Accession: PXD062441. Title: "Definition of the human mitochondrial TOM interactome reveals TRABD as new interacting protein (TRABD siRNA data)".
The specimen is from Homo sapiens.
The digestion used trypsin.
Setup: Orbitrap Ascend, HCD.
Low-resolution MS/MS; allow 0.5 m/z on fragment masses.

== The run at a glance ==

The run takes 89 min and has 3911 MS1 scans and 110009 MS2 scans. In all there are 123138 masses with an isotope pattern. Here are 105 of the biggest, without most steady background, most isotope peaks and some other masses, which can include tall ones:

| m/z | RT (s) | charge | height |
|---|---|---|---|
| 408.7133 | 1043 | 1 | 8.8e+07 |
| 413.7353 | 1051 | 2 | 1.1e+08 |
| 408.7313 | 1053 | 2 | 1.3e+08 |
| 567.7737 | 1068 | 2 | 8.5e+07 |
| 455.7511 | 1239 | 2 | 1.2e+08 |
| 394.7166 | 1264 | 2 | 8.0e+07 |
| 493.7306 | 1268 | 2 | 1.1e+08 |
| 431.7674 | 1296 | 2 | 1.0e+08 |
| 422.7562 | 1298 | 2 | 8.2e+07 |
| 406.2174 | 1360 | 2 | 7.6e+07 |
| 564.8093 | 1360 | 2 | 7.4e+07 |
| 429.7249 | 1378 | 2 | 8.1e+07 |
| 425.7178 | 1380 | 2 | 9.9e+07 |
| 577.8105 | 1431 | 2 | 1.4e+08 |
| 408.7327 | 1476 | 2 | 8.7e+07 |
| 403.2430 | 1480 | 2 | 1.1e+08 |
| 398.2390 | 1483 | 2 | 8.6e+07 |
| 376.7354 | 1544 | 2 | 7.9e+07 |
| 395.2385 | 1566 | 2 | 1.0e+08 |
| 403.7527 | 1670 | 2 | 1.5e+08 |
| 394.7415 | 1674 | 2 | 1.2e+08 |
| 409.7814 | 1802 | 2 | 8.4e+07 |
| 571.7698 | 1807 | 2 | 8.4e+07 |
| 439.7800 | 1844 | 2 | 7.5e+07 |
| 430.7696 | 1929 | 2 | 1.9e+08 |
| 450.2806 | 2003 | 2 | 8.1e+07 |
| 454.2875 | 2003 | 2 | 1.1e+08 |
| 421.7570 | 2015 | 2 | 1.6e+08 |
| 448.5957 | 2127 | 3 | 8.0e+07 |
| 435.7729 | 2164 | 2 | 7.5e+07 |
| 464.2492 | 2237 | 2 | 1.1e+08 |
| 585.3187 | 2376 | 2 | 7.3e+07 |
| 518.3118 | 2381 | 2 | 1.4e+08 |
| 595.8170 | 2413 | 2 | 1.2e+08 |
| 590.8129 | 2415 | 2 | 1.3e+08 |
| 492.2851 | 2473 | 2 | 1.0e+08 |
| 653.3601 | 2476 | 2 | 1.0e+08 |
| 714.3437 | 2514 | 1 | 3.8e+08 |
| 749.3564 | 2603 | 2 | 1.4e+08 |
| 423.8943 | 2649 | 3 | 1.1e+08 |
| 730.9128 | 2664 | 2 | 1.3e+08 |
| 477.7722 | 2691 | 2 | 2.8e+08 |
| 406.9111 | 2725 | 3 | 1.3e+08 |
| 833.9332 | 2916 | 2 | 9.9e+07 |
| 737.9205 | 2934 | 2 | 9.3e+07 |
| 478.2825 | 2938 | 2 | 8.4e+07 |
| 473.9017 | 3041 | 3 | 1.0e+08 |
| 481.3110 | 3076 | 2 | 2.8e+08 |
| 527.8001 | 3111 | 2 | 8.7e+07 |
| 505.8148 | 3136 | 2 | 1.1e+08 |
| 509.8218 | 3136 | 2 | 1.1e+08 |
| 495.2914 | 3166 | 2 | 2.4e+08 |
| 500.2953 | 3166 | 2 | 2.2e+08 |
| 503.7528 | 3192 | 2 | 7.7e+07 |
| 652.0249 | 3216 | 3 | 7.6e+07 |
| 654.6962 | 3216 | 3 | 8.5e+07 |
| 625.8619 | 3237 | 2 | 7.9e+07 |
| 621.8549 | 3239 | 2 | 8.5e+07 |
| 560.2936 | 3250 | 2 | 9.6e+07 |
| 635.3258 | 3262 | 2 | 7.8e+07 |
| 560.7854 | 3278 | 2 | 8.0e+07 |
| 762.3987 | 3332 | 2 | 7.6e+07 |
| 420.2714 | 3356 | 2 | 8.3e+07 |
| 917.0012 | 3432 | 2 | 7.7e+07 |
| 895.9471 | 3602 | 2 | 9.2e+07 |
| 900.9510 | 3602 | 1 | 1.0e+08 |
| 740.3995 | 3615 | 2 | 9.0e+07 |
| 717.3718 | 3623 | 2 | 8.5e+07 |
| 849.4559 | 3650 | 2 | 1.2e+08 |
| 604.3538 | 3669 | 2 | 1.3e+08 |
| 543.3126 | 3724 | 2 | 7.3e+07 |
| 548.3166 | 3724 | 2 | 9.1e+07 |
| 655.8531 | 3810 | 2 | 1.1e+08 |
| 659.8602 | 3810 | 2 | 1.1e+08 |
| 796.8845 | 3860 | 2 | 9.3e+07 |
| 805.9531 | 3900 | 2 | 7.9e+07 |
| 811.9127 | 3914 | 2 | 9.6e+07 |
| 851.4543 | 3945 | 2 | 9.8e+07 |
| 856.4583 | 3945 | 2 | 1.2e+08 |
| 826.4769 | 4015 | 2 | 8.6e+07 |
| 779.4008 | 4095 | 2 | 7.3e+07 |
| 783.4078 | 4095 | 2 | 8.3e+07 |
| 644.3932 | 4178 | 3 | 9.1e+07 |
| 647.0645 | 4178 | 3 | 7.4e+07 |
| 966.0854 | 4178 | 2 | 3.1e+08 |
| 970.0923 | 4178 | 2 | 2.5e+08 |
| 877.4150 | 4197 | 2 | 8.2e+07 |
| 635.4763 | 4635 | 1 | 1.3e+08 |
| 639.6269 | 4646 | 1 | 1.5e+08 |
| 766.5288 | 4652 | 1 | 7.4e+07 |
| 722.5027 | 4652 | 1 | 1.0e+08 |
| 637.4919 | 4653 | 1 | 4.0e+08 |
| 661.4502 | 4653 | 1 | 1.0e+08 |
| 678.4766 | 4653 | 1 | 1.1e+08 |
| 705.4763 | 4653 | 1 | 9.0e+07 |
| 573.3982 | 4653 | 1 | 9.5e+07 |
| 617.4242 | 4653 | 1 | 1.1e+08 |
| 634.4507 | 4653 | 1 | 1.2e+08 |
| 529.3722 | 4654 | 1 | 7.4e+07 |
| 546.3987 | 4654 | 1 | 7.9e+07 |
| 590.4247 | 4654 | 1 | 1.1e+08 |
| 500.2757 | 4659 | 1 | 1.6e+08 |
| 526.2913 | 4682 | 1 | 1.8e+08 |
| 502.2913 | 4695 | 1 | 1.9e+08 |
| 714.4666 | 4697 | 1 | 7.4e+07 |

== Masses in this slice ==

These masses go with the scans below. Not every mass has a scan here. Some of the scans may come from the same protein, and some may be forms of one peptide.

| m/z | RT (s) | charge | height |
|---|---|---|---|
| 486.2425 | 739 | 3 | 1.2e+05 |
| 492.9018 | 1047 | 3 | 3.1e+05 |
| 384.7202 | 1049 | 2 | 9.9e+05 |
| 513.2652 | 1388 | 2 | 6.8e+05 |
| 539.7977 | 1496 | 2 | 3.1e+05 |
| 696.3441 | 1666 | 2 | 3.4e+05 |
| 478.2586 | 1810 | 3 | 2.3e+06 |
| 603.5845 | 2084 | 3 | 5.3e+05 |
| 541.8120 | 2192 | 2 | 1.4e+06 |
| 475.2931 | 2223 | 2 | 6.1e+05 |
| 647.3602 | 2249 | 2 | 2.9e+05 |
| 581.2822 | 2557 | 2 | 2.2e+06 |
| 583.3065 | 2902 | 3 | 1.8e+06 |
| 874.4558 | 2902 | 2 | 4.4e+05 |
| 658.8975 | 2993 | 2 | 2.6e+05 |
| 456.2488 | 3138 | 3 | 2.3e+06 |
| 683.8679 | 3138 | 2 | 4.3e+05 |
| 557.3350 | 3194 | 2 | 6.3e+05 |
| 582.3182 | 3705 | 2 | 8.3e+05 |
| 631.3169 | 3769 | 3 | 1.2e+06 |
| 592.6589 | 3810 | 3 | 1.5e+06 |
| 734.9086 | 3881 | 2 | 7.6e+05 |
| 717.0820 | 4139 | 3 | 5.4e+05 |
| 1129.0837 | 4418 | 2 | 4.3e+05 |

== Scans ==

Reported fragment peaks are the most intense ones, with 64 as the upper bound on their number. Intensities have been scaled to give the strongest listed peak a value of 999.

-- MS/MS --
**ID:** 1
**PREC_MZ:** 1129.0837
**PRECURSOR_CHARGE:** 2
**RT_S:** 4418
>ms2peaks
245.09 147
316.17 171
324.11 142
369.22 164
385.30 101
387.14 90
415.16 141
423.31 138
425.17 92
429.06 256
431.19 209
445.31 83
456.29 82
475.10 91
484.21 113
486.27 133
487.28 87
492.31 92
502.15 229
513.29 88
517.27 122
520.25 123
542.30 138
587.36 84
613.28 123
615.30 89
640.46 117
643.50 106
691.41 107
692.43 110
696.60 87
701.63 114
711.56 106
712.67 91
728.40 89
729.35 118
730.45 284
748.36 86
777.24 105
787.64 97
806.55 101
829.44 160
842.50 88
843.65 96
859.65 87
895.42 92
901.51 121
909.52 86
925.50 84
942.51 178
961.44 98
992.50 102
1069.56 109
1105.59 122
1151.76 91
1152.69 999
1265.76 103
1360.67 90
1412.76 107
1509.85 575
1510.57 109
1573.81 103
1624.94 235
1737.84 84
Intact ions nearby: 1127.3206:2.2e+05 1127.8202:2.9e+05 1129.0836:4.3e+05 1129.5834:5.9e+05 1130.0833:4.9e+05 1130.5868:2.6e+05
Fragment matches:
643.50	y5
730.45	y6
829.44	y7
942.51	y8
1152.69	y10
1265.76	y11
1412.76	y12
1509.85	y13
1624.94	y14
520.25	b5
748.36	b7
992.50	b9
1105.59	b10
925.50	y8-NH3
316.17	b3-H2O
431.19	b4-H2O
502.15	b5-H2O
615.30	b6-H2O
492.31	a5
Likeliest peptide: EGFDALDPFIPILVSNYNPK[Label:13C(6)15N(2)] (confidence 98%)
From: Small ribosomal subunit protein mS29 (DAP3, P51398)

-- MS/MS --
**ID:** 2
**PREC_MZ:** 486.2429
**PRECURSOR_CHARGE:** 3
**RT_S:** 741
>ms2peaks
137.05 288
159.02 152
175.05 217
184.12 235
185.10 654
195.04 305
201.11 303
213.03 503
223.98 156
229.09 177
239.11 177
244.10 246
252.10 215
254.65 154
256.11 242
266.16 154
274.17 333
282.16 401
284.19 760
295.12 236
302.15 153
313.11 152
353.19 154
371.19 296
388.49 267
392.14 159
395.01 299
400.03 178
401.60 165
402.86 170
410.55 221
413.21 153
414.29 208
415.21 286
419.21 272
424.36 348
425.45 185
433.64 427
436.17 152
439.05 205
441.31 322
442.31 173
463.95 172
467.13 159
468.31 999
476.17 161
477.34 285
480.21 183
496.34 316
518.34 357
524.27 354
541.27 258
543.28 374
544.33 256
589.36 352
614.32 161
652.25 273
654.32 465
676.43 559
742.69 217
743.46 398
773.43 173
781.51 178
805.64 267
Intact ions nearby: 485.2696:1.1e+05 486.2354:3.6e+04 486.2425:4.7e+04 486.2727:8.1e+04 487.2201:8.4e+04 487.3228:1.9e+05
Fragment matches:
185.10	y1
282.16	y2
419.21	y3
518.34	y4
589.36	y5
676.43	y6
524.27	b4
652.25	b5
Likeliest peptide: NR[Label:13C(6)15N(4)]NEQESAVHPR[Label:13C(6)15N(4)] (confidence 99%)
From: Drebrin-like protein (DBNL, Q9UJU6)

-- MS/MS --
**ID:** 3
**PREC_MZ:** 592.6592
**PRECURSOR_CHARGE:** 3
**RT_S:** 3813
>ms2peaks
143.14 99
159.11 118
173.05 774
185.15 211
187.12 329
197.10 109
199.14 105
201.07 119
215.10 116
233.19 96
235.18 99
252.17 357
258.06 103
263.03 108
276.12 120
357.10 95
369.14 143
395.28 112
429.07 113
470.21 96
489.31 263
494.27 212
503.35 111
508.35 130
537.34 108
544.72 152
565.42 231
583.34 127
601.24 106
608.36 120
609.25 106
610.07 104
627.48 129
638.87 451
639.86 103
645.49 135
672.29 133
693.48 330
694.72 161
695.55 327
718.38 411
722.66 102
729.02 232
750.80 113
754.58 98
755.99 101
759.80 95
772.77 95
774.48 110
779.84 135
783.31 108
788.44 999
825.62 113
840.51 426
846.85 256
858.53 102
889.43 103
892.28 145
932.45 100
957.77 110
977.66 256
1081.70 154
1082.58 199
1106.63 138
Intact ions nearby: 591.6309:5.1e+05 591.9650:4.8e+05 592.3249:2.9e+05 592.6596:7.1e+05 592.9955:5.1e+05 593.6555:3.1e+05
Fragment matches:
185.15	y1
199.14	y3²⁺
494.27	y4
565.42	y5
693.48	y6
840.51	y7
977.66	y8
489.31	y8²⁺
1106.63	y9
638.87	y11²⁺
695.55	y12²⁺
788.44	y14²⁺
201.07	b2
173.05	a2
Likeliest peptide: SLGELGLEHFQAPLVR[Label:13C(6)15N(4)] (confidence 99%)
From: Opioid growth factor receptor (OGFR, Q9NZT2)

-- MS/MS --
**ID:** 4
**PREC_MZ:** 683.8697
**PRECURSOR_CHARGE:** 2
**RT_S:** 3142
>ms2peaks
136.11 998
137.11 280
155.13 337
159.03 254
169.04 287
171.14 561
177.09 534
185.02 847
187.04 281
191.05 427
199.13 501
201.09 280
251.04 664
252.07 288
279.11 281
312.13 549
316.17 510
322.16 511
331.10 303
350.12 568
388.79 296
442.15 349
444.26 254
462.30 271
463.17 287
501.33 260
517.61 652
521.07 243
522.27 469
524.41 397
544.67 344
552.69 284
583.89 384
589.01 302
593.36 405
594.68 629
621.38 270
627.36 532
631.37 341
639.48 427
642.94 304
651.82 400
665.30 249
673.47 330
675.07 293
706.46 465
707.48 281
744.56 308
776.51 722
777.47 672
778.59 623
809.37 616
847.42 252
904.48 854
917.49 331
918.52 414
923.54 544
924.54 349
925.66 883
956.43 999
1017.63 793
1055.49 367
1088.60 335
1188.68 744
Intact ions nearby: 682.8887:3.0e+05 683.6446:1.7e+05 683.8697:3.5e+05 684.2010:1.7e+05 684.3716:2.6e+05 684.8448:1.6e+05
Fragment matches:
185.02	y1
524.41	y4
639.48	y5
776.51	y6
388.79	y6²⁺
923.54	y7
462.30	y7²⁺
583.89	y9²⁺
627.36	y10²⁺
201.09	b2
316.17	b3
444.26	b4
956.43	b8
621.38	y5-H2O
675.07	precursor-H2O²⁺
924.54	y7 isotope
Likeliest peptide: LSDQFHDILIR[Label:13C(6)15N(4)] (confidence 99%)
From: Programmed cell death protein 6 (PDCD6, O75340)

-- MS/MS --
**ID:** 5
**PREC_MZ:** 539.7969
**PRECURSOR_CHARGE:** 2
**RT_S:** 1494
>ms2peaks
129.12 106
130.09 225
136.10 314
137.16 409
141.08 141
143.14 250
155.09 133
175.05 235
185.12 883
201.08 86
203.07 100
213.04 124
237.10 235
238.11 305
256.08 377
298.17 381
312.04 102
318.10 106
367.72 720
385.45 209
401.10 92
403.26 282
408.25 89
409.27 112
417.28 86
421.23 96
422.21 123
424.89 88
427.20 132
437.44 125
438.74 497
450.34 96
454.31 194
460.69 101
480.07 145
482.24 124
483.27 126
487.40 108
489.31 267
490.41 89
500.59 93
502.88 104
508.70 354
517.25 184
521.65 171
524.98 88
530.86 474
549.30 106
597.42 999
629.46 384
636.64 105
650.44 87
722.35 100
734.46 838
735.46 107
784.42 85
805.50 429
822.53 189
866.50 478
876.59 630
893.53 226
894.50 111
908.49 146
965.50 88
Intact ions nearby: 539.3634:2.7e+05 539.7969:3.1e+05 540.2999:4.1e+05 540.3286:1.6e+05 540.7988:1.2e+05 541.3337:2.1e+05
Fragment matches:
185.12	y1
298.17	y2
427.20	y3
597.42	y5
734.46	y6
367.72	y6²⁺
805.50	y7
403.26	y7²⁺
876.59	y8
438.74	y8²⁺
489.31	y9²⁺
203.07	b2
482.24	b5
409.27	y3-H2O
256.08	b3-H2O
175.05	a2
454.31	a5
530.86	precursor-H2O²⁺
735.46	y6 isotope
Likeliest peptide: TTAAHGLELR[Label:13C(6)15N(4)] (confidence 99%)
From: Asparagine synthetase [glutamine-hydrolyzing] (ASNS, P08243)

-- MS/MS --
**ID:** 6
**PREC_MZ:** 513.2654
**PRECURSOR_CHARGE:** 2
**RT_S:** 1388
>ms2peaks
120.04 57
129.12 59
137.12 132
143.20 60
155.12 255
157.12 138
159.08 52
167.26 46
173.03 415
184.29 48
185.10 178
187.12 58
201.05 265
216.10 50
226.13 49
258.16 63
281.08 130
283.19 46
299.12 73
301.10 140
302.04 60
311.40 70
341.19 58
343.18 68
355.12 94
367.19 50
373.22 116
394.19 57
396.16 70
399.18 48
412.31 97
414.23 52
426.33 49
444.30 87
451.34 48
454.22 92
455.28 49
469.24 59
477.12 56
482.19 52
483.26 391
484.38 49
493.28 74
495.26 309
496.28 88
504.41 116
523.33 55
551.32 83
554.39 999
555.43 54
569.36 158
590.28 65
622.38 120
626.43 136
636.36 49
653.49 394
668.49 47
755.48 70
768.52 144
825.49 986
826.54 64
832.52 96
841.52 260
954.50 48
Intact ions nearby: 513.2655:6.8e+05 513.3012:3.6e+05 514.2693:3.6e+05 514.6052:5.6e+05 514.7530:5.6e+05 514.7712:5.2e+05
Fragment matches:
185.10	y1
299.12	y2
412.31	y3
483.26	y4
554.39	y5
653.49	y6
768.52	y7
825.49	y8
954.50	y9
201.05	b2
258.16	b3
373.22	b4
841.52	b9
167.26	y1-H2O
636.36	y6-NH3
355.12	b4-H2O
454.22	b5-H2O
173.03	a2
444.30	a5
504.41	precursor-H2O²⁺
484.38	y4 isotope
555.43	y5 isotope
826.54	y8 isotope
Likeliest peptide: AEGDVAALNR[Label:13C(6)15N(4)] (confidence 99%)
From: Tropomyosin alpha-4 chain (TPM4, P67936)

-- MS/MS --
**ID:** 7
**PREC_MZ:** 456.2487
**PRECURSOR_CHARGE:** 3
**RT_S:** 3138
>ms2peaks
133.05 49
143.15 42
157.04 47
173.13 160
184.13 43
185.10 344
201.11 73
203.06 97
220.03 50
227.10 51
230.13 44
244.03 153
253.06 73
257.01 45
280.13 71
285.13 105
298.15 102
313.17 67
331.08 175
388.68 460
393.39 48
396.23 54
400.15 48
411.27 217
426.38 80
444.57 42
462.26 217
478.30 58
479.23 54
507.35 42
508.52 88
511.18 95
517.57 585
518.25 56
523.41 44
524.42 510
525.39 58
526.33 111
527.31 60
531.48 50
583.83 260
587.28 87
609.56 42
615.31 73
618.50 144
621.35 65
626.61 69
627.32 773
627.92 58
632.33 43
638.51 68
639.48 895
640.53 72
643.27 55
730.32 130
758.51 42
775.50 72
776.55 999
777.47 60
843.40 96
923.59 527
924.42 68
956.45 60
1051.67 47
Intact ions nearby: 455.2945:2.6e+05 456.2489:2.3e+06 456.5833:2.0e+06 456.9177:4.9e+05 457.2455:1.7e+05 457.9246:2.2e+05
The same neutral mass as scan 4, at another charge and at about the same time. The peaks in common include that scan's y4, y5, y6, y6²⁺, y7, y7²⁺, y9²⁺ and y10²⁺.
Fragment matches:
185.10	y1
411.27	y3
524.42	y4
639.48	y5
776.55	y6
388.68	y6²⁺
923.59	y7
462.26	y7²⁺
1051.67	y8
583.83	y9²⁺
627.32	y10²⁺
201.11	b2
843.40	b7
956.45	b8
393.39	y3-H2O
507.35	y4-NH3
758.51	y6-H2O
517.57	y8-H2O²⁺
618.50	y10-H2O²⁺
173.13	a2
298.15	y2 or b3-H2O
526.33	y8²⁺ or b9-H2O²⁺
525.39	y4 isotope
640.53	y5 isotope
777.47	y6 isotope
924.42	y7 isotope
Likeliest peptide: LSDQFHDILIR[Label:13C(6)15N(4)] (confidence 99%)
From: Programmed cell death protein 6 (PDCD6, O75340)

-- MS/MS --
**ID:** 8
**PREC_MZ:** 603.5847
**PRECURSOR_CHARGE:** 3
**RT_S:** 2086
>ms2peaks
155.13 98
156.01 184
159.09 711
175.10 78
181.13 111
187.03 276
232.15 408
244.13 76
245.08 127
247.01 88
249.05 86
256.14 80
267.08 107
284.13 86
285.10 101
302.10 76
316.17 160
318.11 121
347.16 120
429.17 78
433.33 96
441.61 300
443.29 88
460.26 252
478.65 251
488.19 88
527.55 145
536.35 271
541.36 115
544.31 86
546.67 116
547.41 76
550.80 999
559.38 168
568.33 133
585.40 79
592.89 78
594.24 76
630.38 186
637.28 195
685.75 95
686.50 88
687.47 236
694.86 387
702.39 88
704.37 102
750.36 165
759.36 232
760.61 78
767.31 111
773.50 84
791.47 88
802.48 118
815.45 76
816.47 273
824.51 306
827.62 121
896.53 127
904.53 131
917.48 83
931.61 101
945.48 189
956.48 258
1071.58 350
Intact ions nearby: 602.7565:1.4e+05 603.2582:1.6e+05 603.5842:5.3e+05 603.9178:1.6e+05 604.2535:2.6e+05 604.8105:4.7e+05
Fragment matches:
175.10	y1
232.15	y2
347.16	y3
460.26	y4
559.38	y5
630.38	y6
687.47	y7
802.48	y8
244.13	b2
488.19	b4
443.29	y4-NH3
541.36	y5-H2O
Likeliest peptide: [Carbamidomethyl]-DAEDAMDAMDGAVLDGR (confidence 55%); else DAED[Carbamidomethyl]AMDAMDGAVLDGR (confidence 5%)
Too few site-determining ions to place the modification firmly.
From: Serine/arginine-rich splicing factor 2 (SRSF2, Q01130), if the peptide is right

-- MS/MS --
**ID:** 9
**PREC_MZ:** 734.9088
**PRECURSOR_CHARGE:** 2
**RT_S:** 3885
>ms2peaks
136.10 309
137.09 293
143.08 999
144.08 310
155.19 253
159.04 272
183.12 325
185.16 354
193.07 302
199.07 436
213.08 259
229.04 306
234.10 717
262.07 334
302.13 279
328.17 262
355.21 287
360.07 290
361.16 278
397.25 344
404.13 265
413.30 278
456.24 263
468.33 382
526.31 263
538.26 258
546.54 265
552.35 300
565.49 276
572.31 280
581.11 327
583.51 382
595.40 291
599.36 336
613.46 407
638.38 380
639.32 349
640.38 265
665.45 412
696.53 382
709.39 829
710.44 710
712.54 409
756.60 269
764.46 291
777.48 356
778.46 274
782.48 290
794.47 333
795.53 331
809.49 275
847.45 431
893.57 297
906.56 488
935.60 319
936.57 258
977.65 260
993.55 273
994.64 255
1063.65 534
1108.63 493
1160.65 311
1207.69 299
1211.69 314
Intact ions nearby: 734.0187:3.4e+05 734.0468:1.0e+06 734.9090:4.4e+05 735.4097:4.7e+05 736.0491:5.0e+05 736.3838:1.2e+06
Fragment matches:
155.19	y1
696.53	y6
809.49	y7
906.56	y8
993.55	y9
1108.63	y10
1207.69	y11
262.07	b2
361.16	b3
595.40	y11-H2O²⁺
234.10	a2
Likeliest peptide: NFVDSPIIVDITK[Label:13C(6)15N(2)] (confidence 98%)
From: Lysosomal acid glucosylceramidase (GBA1, P04062)

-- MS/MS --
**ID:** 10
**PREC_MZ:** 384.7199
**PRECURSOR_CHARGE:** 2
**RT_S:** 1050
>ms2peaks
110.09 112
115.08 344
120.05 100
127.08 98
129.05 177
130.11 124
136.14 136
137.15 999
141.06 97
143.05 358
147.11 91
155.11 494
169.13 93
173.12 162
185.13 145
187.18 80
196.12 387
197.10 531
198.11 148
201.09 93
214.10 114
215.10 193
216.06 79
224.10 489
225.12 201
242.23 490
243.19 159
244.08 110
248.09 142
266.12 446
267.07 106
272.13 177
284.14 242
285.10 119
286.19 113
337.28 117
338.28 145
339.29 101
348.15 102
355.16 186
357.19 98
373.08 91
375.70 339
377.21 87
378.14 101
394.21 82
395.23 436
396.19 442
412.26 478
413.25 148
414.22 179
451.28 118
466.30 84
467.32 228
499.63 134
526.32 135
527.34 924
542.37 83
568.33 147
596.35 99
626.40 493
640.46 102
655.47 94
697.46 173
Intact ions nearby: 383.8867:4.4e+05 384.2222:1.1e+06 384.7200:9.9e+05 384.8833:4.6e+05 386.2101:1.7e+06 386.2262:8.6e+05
Fragment matches:
155.11	y1
355.16	y3
412.26	y4
527.34	y5
626.40	y6
697.46	y7
143.05	b2
357.19	b4
414.22	b5
137.15	y1-H2O
337.28	y3-H2O
338.28	y3-NH3
396.19	b5-H2O
596.35	b7-H2O
115.08	a2
214.10	a3
242.23	y2 or b3
375.70	precursor-H2O²⁺
413.25	y4 isotope
Likeliest peptide: AAVDGLSK[Label:13C(6)15N(2)] (confidence 99%)
From: Aminoacyl tRNA synthase complex-interacting multifunctional protein 2 (AIMP2, Q13155)

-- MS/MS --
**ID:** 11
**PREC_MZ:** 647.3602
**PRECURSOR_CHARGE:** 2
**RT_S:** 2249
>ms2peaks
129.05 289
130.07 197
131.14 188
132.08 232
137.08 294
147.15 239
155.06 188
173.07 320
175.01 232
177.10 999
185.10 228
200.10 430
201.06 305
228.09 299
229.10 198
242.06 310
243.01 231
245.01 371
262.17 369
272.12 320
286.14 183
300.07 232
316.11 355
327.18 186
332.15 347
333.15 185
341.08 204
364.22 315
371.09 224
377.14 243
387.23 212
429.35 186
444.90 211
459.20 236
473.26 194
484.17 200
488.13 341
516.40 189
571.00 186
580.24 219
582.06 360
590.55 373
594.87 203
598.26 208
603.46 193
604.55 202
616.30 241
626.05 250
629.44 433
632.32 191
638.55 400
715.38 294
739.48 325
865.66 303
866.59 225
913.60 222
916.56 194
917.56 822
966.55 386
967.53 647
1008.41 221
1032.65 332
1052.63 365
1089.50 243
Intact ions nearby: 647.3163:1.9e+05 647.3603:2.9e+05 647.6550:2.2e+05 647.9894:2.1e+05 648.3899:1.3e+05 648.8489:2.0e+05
Fragment matches:
147.15	y1
473.26	y5
739.48	y7
1052.63	y10
242.06	b2
371.09	b3
484.17	b4
129.05	y1-H2O
200.10	y2-H2O
916.56	b8-H2O
638.55	precursor-H2O²⁺
Likeliest peptide: IQELAHELAAAK (confidence 99%)
From: Peroxisomal membrane protein PEX14 (PEX14, O75381)

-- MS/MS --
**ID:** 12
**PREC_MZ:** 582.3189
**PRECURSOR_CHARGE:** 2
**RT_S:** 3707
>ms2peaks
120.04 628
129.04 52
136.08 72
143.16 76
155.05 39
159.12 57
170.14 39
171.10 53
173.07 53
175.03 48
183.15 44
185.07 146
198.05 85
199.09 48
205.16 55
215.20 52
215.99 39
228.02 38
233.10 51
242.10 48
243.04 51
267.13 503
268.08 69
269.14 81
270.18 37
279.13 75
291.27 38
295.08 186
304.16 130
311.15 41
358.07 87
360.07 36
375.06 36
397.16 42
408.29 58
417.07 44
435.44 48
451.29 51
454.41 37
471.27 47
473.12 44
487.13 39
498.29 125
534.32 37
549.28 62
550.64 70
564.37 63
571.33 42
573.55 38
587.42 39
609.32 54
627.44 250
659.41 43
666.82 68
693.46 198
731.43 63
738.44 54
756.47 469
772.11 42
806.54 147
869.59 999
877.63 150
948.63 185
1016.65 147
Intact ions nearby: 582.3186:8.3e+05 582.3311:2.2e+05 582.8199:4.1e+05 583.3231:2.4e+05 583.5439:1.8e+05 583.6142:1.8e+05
Fragment matches:
185.07	y1
498.29	y4
627.44	y5
756.47	y6
869.59	y7
1016.65	y8
295.08	b2
408.29	b3
609.32	y5-H2O
738.44	y6-H2O
267.13	a2
Likeliest peptide: FFLEETLVR[Label:13C(6)15N(4)] (confidence 99%)
From: Opioid growth factor receptor (OGFR, Q9NZT2)

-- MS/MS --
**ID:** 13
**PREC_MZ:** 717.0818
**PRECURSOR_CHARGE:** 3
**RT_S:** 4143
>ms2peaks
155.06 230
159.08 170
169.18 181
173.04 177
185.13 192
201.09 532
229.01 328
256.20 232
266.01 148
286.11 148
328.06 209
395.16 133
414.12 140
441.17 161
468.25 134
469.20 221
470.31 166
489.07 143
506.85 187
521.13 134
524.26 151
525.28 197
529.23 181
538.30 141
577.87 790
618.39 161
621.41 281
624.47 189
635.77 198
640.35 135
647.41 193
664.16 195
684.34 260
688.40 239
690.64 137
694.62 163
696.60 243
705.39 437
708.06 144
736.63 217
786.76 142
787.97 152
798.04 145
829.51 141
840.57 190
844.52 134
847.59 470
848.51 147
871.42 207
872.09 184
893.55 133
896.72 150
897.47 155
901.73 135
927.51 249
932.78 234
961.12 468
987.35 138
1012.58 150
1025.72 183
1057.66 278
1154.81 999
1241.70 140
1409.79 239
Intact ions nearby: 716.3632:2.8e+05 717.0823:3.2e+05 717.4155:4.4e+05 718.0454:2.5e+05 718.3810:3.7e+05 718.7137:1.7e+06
Fragment matches:
185.13	y1
647.41	y5
847.59	y7
1057.66	y9
1154.81	y10
577.87	y10²⁺
1241.70	y11
621.41	y11²⁺
1409.79	y13
705.39	y13²⁺
798.04	y15²⁺
961.12	y18²⁺
229.01	b2
328.06	b3
441.17	b4
829.51	y7-H2O
201.09	a2
848.51	y7 isotope
Likeliest peptide: DIVINANPASPPLSLLVLHR[Label:13C(6)15N(4)] (confidence 99%)
From: Aminoacyl tRNA synthase complex-interacting multifunctional protein 2 (AIMP2, Q13155)

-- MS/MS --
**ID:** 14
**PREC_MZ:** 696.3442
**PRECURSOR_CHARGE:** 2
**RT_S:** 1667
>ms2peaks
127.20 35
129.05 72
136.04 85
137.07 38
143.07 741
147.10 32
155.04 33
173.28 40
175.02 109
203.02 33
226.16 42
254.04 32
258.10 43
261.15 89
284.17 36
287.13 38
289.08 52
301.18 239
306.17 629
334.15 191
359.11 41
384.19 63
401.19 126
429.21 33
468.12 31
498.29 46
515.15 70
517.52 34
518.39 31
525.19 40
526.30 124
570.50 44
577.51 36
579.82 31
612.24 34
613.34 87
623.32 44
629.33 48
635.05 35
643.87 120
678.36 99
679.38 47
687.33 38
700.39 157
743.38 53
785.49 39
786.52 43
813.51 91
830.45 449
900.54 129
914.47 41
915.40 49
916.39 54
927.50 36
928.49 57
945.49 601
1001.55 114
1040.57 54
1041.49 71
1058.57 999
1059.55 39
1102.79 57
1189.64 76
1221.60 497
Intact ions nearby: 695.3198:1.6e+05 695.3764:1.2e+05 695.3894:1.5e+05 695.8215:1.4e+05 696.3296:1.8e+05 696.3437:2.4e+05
Fragment matches:
147.10	y1
301.18	y3
429.21	y4
526.30	y5
613.34	y6
700.39	y7
813.51	y8
900.54	y9
1001.55	y10
1189.64	y12
203.02	b2
129.05	y1-H2O
284.17	y3-NH3
945.49	b10-H2O
175.02	a2
687.33	precursor-H2O²⁺
Likeliest peptide: AMSTTSISSPQPGK (confidence 99%)
From: Drebrin-like protein (DBNL, Q9UJU6)

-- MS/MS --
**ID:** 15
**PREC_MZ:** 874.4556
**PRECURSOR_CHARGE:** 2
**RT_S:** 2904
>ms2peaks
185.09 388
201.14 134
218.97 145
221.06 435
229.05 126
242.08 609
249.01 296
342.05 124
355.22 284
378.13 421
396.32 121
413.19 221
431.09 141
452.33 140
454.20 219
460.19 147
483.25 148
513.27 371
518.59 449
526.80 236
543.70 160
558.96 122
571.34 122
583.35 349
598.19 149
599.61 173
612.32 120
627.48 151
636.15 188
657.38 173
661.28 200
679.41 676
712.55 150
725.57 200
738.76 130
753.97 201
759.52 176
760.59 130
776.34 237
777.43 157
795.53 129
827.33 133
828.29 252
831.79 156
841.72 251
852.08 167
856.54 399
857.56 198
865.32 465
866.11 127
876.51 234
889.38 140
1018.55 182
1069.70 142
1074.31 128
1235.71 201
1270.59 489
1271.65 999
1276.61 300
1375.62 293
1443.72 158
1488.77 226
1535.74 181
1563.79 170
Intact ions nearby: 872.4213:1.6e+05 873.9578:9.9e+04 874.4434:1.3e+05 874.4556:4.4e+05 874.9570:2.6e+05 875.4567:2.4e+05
Fragment matches:
185.09	y1
513.27	y4
679.41	y5
518.59	y8²⁺
753.97	y12²⁺
242.08	b2
355.22	b3
583.35	b5
1235.71	b10
1563.79	b13
661.28	y5-H2O
776.34	y6-H2O
1018.55	y8-H2O
1276.61	y10-H2O
1488.77	y12-H2O
454.20	b4 or y7²⁺
865.32	precursor-H2O²⁺
Likeliest peptide: IQLVEEELDR[Label:13C(6)15N(4)]AQER[Label:13C(6)15N(4)] (confidence 99%)
From: Tropomyosin alpha-4 chain (TPM4, P67936) (or a close relative)

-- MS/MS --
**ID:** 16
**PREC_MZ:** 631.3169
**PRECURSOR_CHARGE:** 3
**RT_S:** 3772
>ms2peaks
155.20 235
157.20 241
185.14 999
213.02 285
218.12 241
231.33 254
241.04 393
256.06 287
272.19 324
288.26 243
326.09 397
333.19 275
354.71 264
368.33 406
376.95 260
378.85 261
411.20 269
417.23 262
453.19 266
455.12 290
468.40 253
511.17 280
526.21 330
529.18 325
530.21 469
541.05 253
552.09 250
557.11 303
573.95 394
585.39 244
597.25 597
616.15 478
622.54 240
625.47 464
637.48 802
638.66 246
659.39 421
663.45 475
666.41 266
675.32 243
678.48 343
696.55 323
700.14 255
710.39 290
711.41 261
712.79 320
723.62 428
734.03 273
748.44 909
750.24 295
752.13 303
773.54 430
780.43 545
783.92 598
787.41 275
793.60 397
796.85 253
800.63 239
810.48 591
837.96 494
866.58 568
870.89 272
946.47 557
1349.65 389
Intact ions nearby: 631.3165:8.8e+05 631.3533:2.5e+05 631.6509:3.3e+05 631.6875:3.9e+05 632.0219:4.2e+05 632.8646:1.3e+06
Fragment matches:
155.20	y1
597.25	y5
696.55	y6
810.48	y7
530.21	y9²⁺
659.39	y11²⁺
723.62	y12²⁺
780.43	y13²⁺
837.96	y14²⁺
866.58	y15²⁺
218.12	b2
333.19	b3
288.26	b5²⁺
417.23	b7²⁺
946.47	y8 or b8
625.47	precursor-H2O³⁺
Likeliest peptide: C[Carbamidomethyl]GDLEEELK[Label:13C(6)15N(2)]NVTNNLK[Label:13C(6)15N(2)] (confidence 99%)
From: Tropomyosin alpha-4 chain (TPM4, P67936)

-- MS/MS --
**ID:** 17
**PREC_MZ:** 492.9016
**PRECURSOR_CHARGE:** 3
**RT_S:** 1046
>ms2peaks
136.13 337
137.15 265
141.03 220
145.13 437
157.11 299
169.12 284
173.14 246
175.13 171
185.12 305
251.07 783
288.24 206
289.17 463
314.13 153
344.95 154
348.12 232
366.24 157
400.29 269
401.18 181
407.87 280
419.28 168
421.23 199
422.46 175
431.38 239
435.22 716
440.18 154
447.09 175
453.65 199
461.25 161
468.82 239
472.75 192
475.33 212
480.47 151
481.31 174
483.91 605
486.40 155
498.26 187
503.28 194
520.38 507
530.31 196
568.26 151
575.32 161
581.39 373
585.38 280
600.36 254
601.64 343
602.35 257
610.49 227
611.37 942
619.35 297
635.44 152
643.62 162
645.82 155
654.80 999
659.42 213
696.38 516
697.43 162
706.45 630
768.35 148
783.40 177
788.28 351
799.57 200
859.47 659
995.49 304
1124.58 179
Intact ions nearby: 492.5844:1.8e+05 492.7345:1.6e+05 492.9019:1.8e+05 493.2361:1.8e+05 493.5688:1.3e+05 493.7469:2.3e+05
Fragment matches:
185.12	y1
314.13	y2
530.31	y4
659.42	y5
788.28	y6
859.47	y7
995.49	y8
498.26	y8²⁺
1124.58	y9
611.37	y10²⁺
654.80	y11²⁺
169.12	b2
421.23	y7-H2O²⁺
645.82	y11-H2O²⁺
600.36	b6-H2O
141.03	a2
Likeliest peptide: APSPEK[Label:13C(6)15N(2)]AEEESER[Label:13C(6)15N(4)] (confidence 99%)
From: Asparagine synthetase [glutamine-hydrolyzing] (ASNS, P08243)

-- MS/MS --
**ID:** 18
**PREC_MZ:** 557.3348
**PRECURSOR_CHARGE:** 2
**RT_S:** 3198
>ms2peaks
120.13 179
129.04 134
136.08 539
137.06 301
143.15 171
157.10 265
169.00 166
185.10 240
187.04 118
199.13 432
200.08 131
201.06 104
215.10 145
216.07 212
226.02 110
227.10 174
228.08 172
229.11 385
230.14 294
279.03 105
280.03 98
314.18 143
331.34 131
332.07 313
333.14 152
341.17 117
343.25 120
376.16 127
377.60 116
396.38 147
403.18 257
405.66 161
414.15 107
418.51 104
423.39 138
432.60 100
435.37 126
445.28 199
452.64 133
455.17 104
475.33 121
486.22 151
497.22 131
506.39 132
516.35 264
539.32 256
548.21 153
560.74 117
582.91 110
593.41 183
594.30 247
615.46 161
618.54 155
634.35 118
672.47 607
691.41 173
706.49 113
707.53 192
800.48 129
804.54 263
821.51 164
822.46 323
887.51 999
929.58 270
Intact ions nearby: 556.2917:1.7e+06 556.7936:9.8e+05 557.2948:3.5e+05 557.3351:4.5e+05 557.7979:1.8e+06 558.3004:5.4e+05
Fragment matches:
185.10	y1
332.07	y2
403.18	y3
516.35	y4
615.46	y5
672.47	y6
800.48	y7
887.51	y8
227.10	b2
314.18	b3
929.58	b9
199.13	a2
120.13	immonium F
Likeliest peptide: LLSQGVIAFR[Label:13C(6)15N(4)] (confidence 99%)
From: S-phase kinase-associated protein 2 (SKP2, Q13309)

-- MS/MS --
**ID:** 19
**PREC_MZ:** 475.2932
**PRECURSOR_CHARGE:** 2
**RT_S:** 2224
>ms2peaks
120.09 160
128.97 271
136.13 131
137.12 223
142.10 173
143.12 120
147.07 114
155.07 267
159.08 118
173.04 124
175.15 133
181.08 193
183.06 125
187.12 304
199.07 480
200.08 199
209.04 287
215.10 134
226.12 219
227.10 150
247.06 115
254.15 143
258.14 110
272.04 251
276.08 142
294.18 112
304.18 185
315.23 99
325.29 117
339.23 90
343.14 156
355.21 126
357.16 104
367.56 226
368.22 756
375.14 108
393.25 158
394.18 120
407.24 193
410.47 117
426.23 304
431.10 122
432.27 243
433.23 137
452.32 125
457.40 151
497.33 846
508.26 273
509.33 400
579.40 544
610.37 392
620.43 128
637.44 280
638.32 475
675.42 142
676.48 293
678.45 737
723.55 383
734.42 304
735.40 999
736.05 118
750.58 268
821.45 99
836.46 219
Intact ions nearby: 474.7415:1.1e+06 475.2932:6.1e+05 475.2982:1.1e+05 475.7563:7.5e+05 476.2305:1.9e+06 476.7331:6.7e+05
Fragment matches:
155.07	y1
254.15	y2
325.29	y3
426.23	y4
497.33	y5
610.37	y6
723.55	y7
227.10	b2
137.12	y1-H2O
209.04	b2-H2O
199.07	a2
Likeliest peptide: EPLIATAVK[Label:13C(6)15N(2)] (confidence 99%)
From: Peroxisomal membrane protein PEX14 (PEX14, O75381)

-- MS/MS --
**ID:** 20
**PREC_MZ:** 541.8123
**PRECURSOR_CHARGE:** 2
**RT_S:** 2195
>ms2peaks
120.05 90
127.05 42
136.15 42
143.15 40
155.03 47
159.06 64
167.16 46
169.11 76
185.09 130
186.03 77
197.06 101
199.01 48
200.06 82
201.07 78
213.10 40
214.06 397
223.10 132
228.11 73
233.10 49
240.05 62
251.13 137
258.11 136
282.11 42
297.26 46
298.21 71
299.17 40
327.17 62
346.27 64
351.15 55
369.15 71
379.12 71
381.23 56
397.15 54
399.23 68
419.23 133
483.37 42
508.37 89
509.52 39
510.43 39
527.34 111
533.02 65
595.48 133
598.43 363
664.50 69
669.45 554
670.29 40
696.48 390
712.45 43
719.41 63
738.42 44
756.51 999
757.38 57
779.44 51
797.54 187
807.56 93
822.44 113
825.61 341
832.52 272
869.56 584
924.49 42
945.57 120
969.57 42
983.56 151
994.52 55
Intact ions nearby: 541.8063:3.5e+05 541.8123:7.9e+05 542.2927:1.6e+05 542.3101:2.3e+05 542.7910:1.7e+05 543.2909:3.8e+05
Fragment matches:
185.09	y1
298.21	y2
399.23	y3
527.34	y4
598.43	y5
669.45	y6
756.51	y7
869.56	y8
983.56	y9
214.06	b2
327.17	b3
167.16	y1-H2O
381.23	y3-H2O
738.42	y7-H2O
197.06	b2-NH3
397.15	b4-NH3
670.29	y6 isotope
757.38	y7 isotope
Likeliest peptide: VNLSAAQTLR[Label:13C(6)15N(4)] (confidence 99%)
From: Programmed cell death protein 10 (PDCD10, Q9BUL8)

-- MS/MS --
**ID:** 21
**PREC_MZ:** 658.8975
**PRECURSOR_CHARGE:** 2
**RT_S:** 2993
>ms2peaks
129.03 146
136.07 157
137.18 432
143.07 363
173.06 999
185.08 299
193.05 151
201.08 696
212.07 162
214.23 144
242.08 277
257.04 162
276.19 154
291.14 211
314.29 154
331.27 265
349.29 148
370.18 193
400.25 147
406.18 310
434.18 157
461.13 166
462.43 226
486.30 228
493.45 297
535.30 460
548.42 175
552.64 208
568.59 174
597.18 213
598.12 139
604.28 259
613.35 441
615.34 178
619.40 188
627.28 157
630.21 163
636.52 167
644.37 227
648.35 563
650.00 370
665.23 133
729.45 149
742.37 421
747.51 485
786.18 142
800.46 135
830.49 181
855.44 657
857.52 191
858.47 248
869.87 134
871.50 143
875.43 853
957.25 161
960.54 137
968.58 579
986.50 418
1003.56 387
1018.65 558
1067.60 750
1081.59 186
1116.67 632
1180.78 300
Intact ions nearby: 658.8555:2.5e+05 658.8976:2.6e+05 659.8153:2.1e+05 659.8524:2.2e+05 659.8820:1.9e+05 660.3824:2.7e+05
Fragment matches:
185.08	y1
314.29	y2
613.35	y5
742.37	y6
855.44	y7
968.58	y8
1067.60	y9
1180.78	y10
349.29	b3
462.43	b4
1003.56	b9
331.27	b3-H2O
650.00	precursor-H2O²⁺
Likeliest peptide: K[Label:13C(6)15N(2)]LVILEGELER[Label:13C(6)15N(4)] (confidence 99%)
From: Tropomyosin alpha-4 chain (TPM4, P67936) (or a close relative)

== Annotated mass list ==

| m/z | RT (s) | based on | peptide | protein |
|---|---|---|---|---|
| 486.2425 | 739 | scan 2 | NR[Label:13C(6)15N(4)]NEQESAVHPR[Label:13C(6)15N(4)] | DBNL |
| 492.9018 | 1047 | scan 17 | APSPEK[Label:13C(6)15N(2)]AEEESER[Label:13C(6)15N(4)] | ASNS |
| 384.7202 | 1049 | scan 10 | AAVDGLSK[Label:13C(6)15N(2)] | AIMP2 |
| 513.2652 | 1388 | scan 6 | AEGDVAALNR[Label:13C(6)15N(4)] | TPM4 |
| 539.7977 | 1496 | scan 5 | TTAAHGLELR[Label:13C(6)15N(4)] | ASNS |
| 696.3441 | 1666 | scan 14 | AMSTTSISSPQPGK | DBNL |
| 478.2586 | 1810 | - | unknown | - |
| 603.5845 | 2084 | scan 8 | [Carbamidomethyl]-DAEDAMDAMDGAVLDGR (uncertain) | SRSF2, if the peptide is right |
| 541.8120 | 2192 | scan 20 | VNLSAAQTLR[Label:13C(6)15N(4)] | PDCD10 |
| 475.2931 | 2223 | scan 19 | EPLIATAVK[Label:13C(6)15N(2)] | PEX14 |
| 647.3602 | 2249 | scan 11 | IQELAHELAAAK | PEX14 |
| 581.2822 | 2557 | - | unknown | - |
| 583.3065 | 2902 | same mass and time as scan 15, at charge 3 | IQLVEEELDR[Label:13C(6)15N(4)]AQER[Label:13C(6)15N(4)] | TPM4 (or a close relative) |
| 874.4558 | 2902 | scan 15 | IQLVEEELDR[Label:13C(6)15N(4)]AQER[Label:13C(6)15N(4)] | TPM4 (or a close relative) |
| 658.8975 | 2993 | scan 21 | K[Label:13C(6)15N(2)]LVILEGELER[Label:13C(6)15N(4)] | TPM4 (or a close relative) |
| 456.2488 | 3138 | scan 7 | LSDQFHDILIR[Label:13C(6)15N(4)] | PDCD6 |
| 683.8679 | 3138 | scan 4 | LSDQFHDILIR[Label:13C(6)15N(4)] | PDCD6 |
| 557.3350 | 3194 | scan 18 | LLSQGVIAFR[Label:13C(6)15N(4)] | SKP2 |
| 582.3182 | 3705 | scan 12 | FFLEETLVR[Label:13C(6)15N(4)] | OGFR |
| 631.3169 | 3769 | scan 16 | C[Carbamidomethyl]GDLEEELK[Label:13C(6)15N(2)]NVTNNLK[Label:13C(6)15N(2)] | TPM4 |
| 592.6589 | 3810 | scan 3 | SLGELGLEHFQAPLVR[Label:13C(6)15N(4)] | OGFR |
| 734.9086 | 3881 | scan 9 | NFVDSPIIVDITK[Label:13C(6)15N(2)] | GBA1 |
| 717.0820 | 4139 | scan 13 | DIVINANPASPPLSLLVLHR[Label:13C(6)15N(4)] | AIMP2 |
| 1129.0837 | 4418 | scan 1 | EGFDALDPFIPILVSNYNPK[Label:13C(6)15N(2)] | DAP3 |

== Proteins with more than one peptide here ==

- Scans 2 and 14: 2 peptides of Drebrin-like protein (DBNL, Q9UJU6). These scans cover residues 247-258 and 267-280 of its 430 residues.
- Scans 3 and 12: 2 peptides of Opioid growth factor receptor (OGFR, Q9NZT2). These scans cover residues 219-243 of its 677 residues.
- Scans 5 and 17: 2 peptides of Asparagine synthetase [glutamine-hydrolyzing] (ASNS, P08243). These scans cover residues 380-392 and 408-417 of its 561 residues.
- Scans 6, 15, 16 and 21: 4 peptides of Tropomyosin alpha-4 chain (TPM4, P67936). These scans cover residues 45-54, 56-69, 132-142 and 154-169 of its 248 residues. 2 of the peptides could also come from a close relative.
- Scans 10 and 13: 2 peptides of Aminoacyl tRNA synthase complex-interacting multifunctional protein 2 (AIMP2, Q13155). These scans cover residues 71-78 and 121-140 of its 320 residues.
- Scans 11 and 19: 2 peptides of Peroxisomal membrane protein PEX14 (PEX14, O75381). These scans cover residues 26-34 and 184-195 of its 377 residues.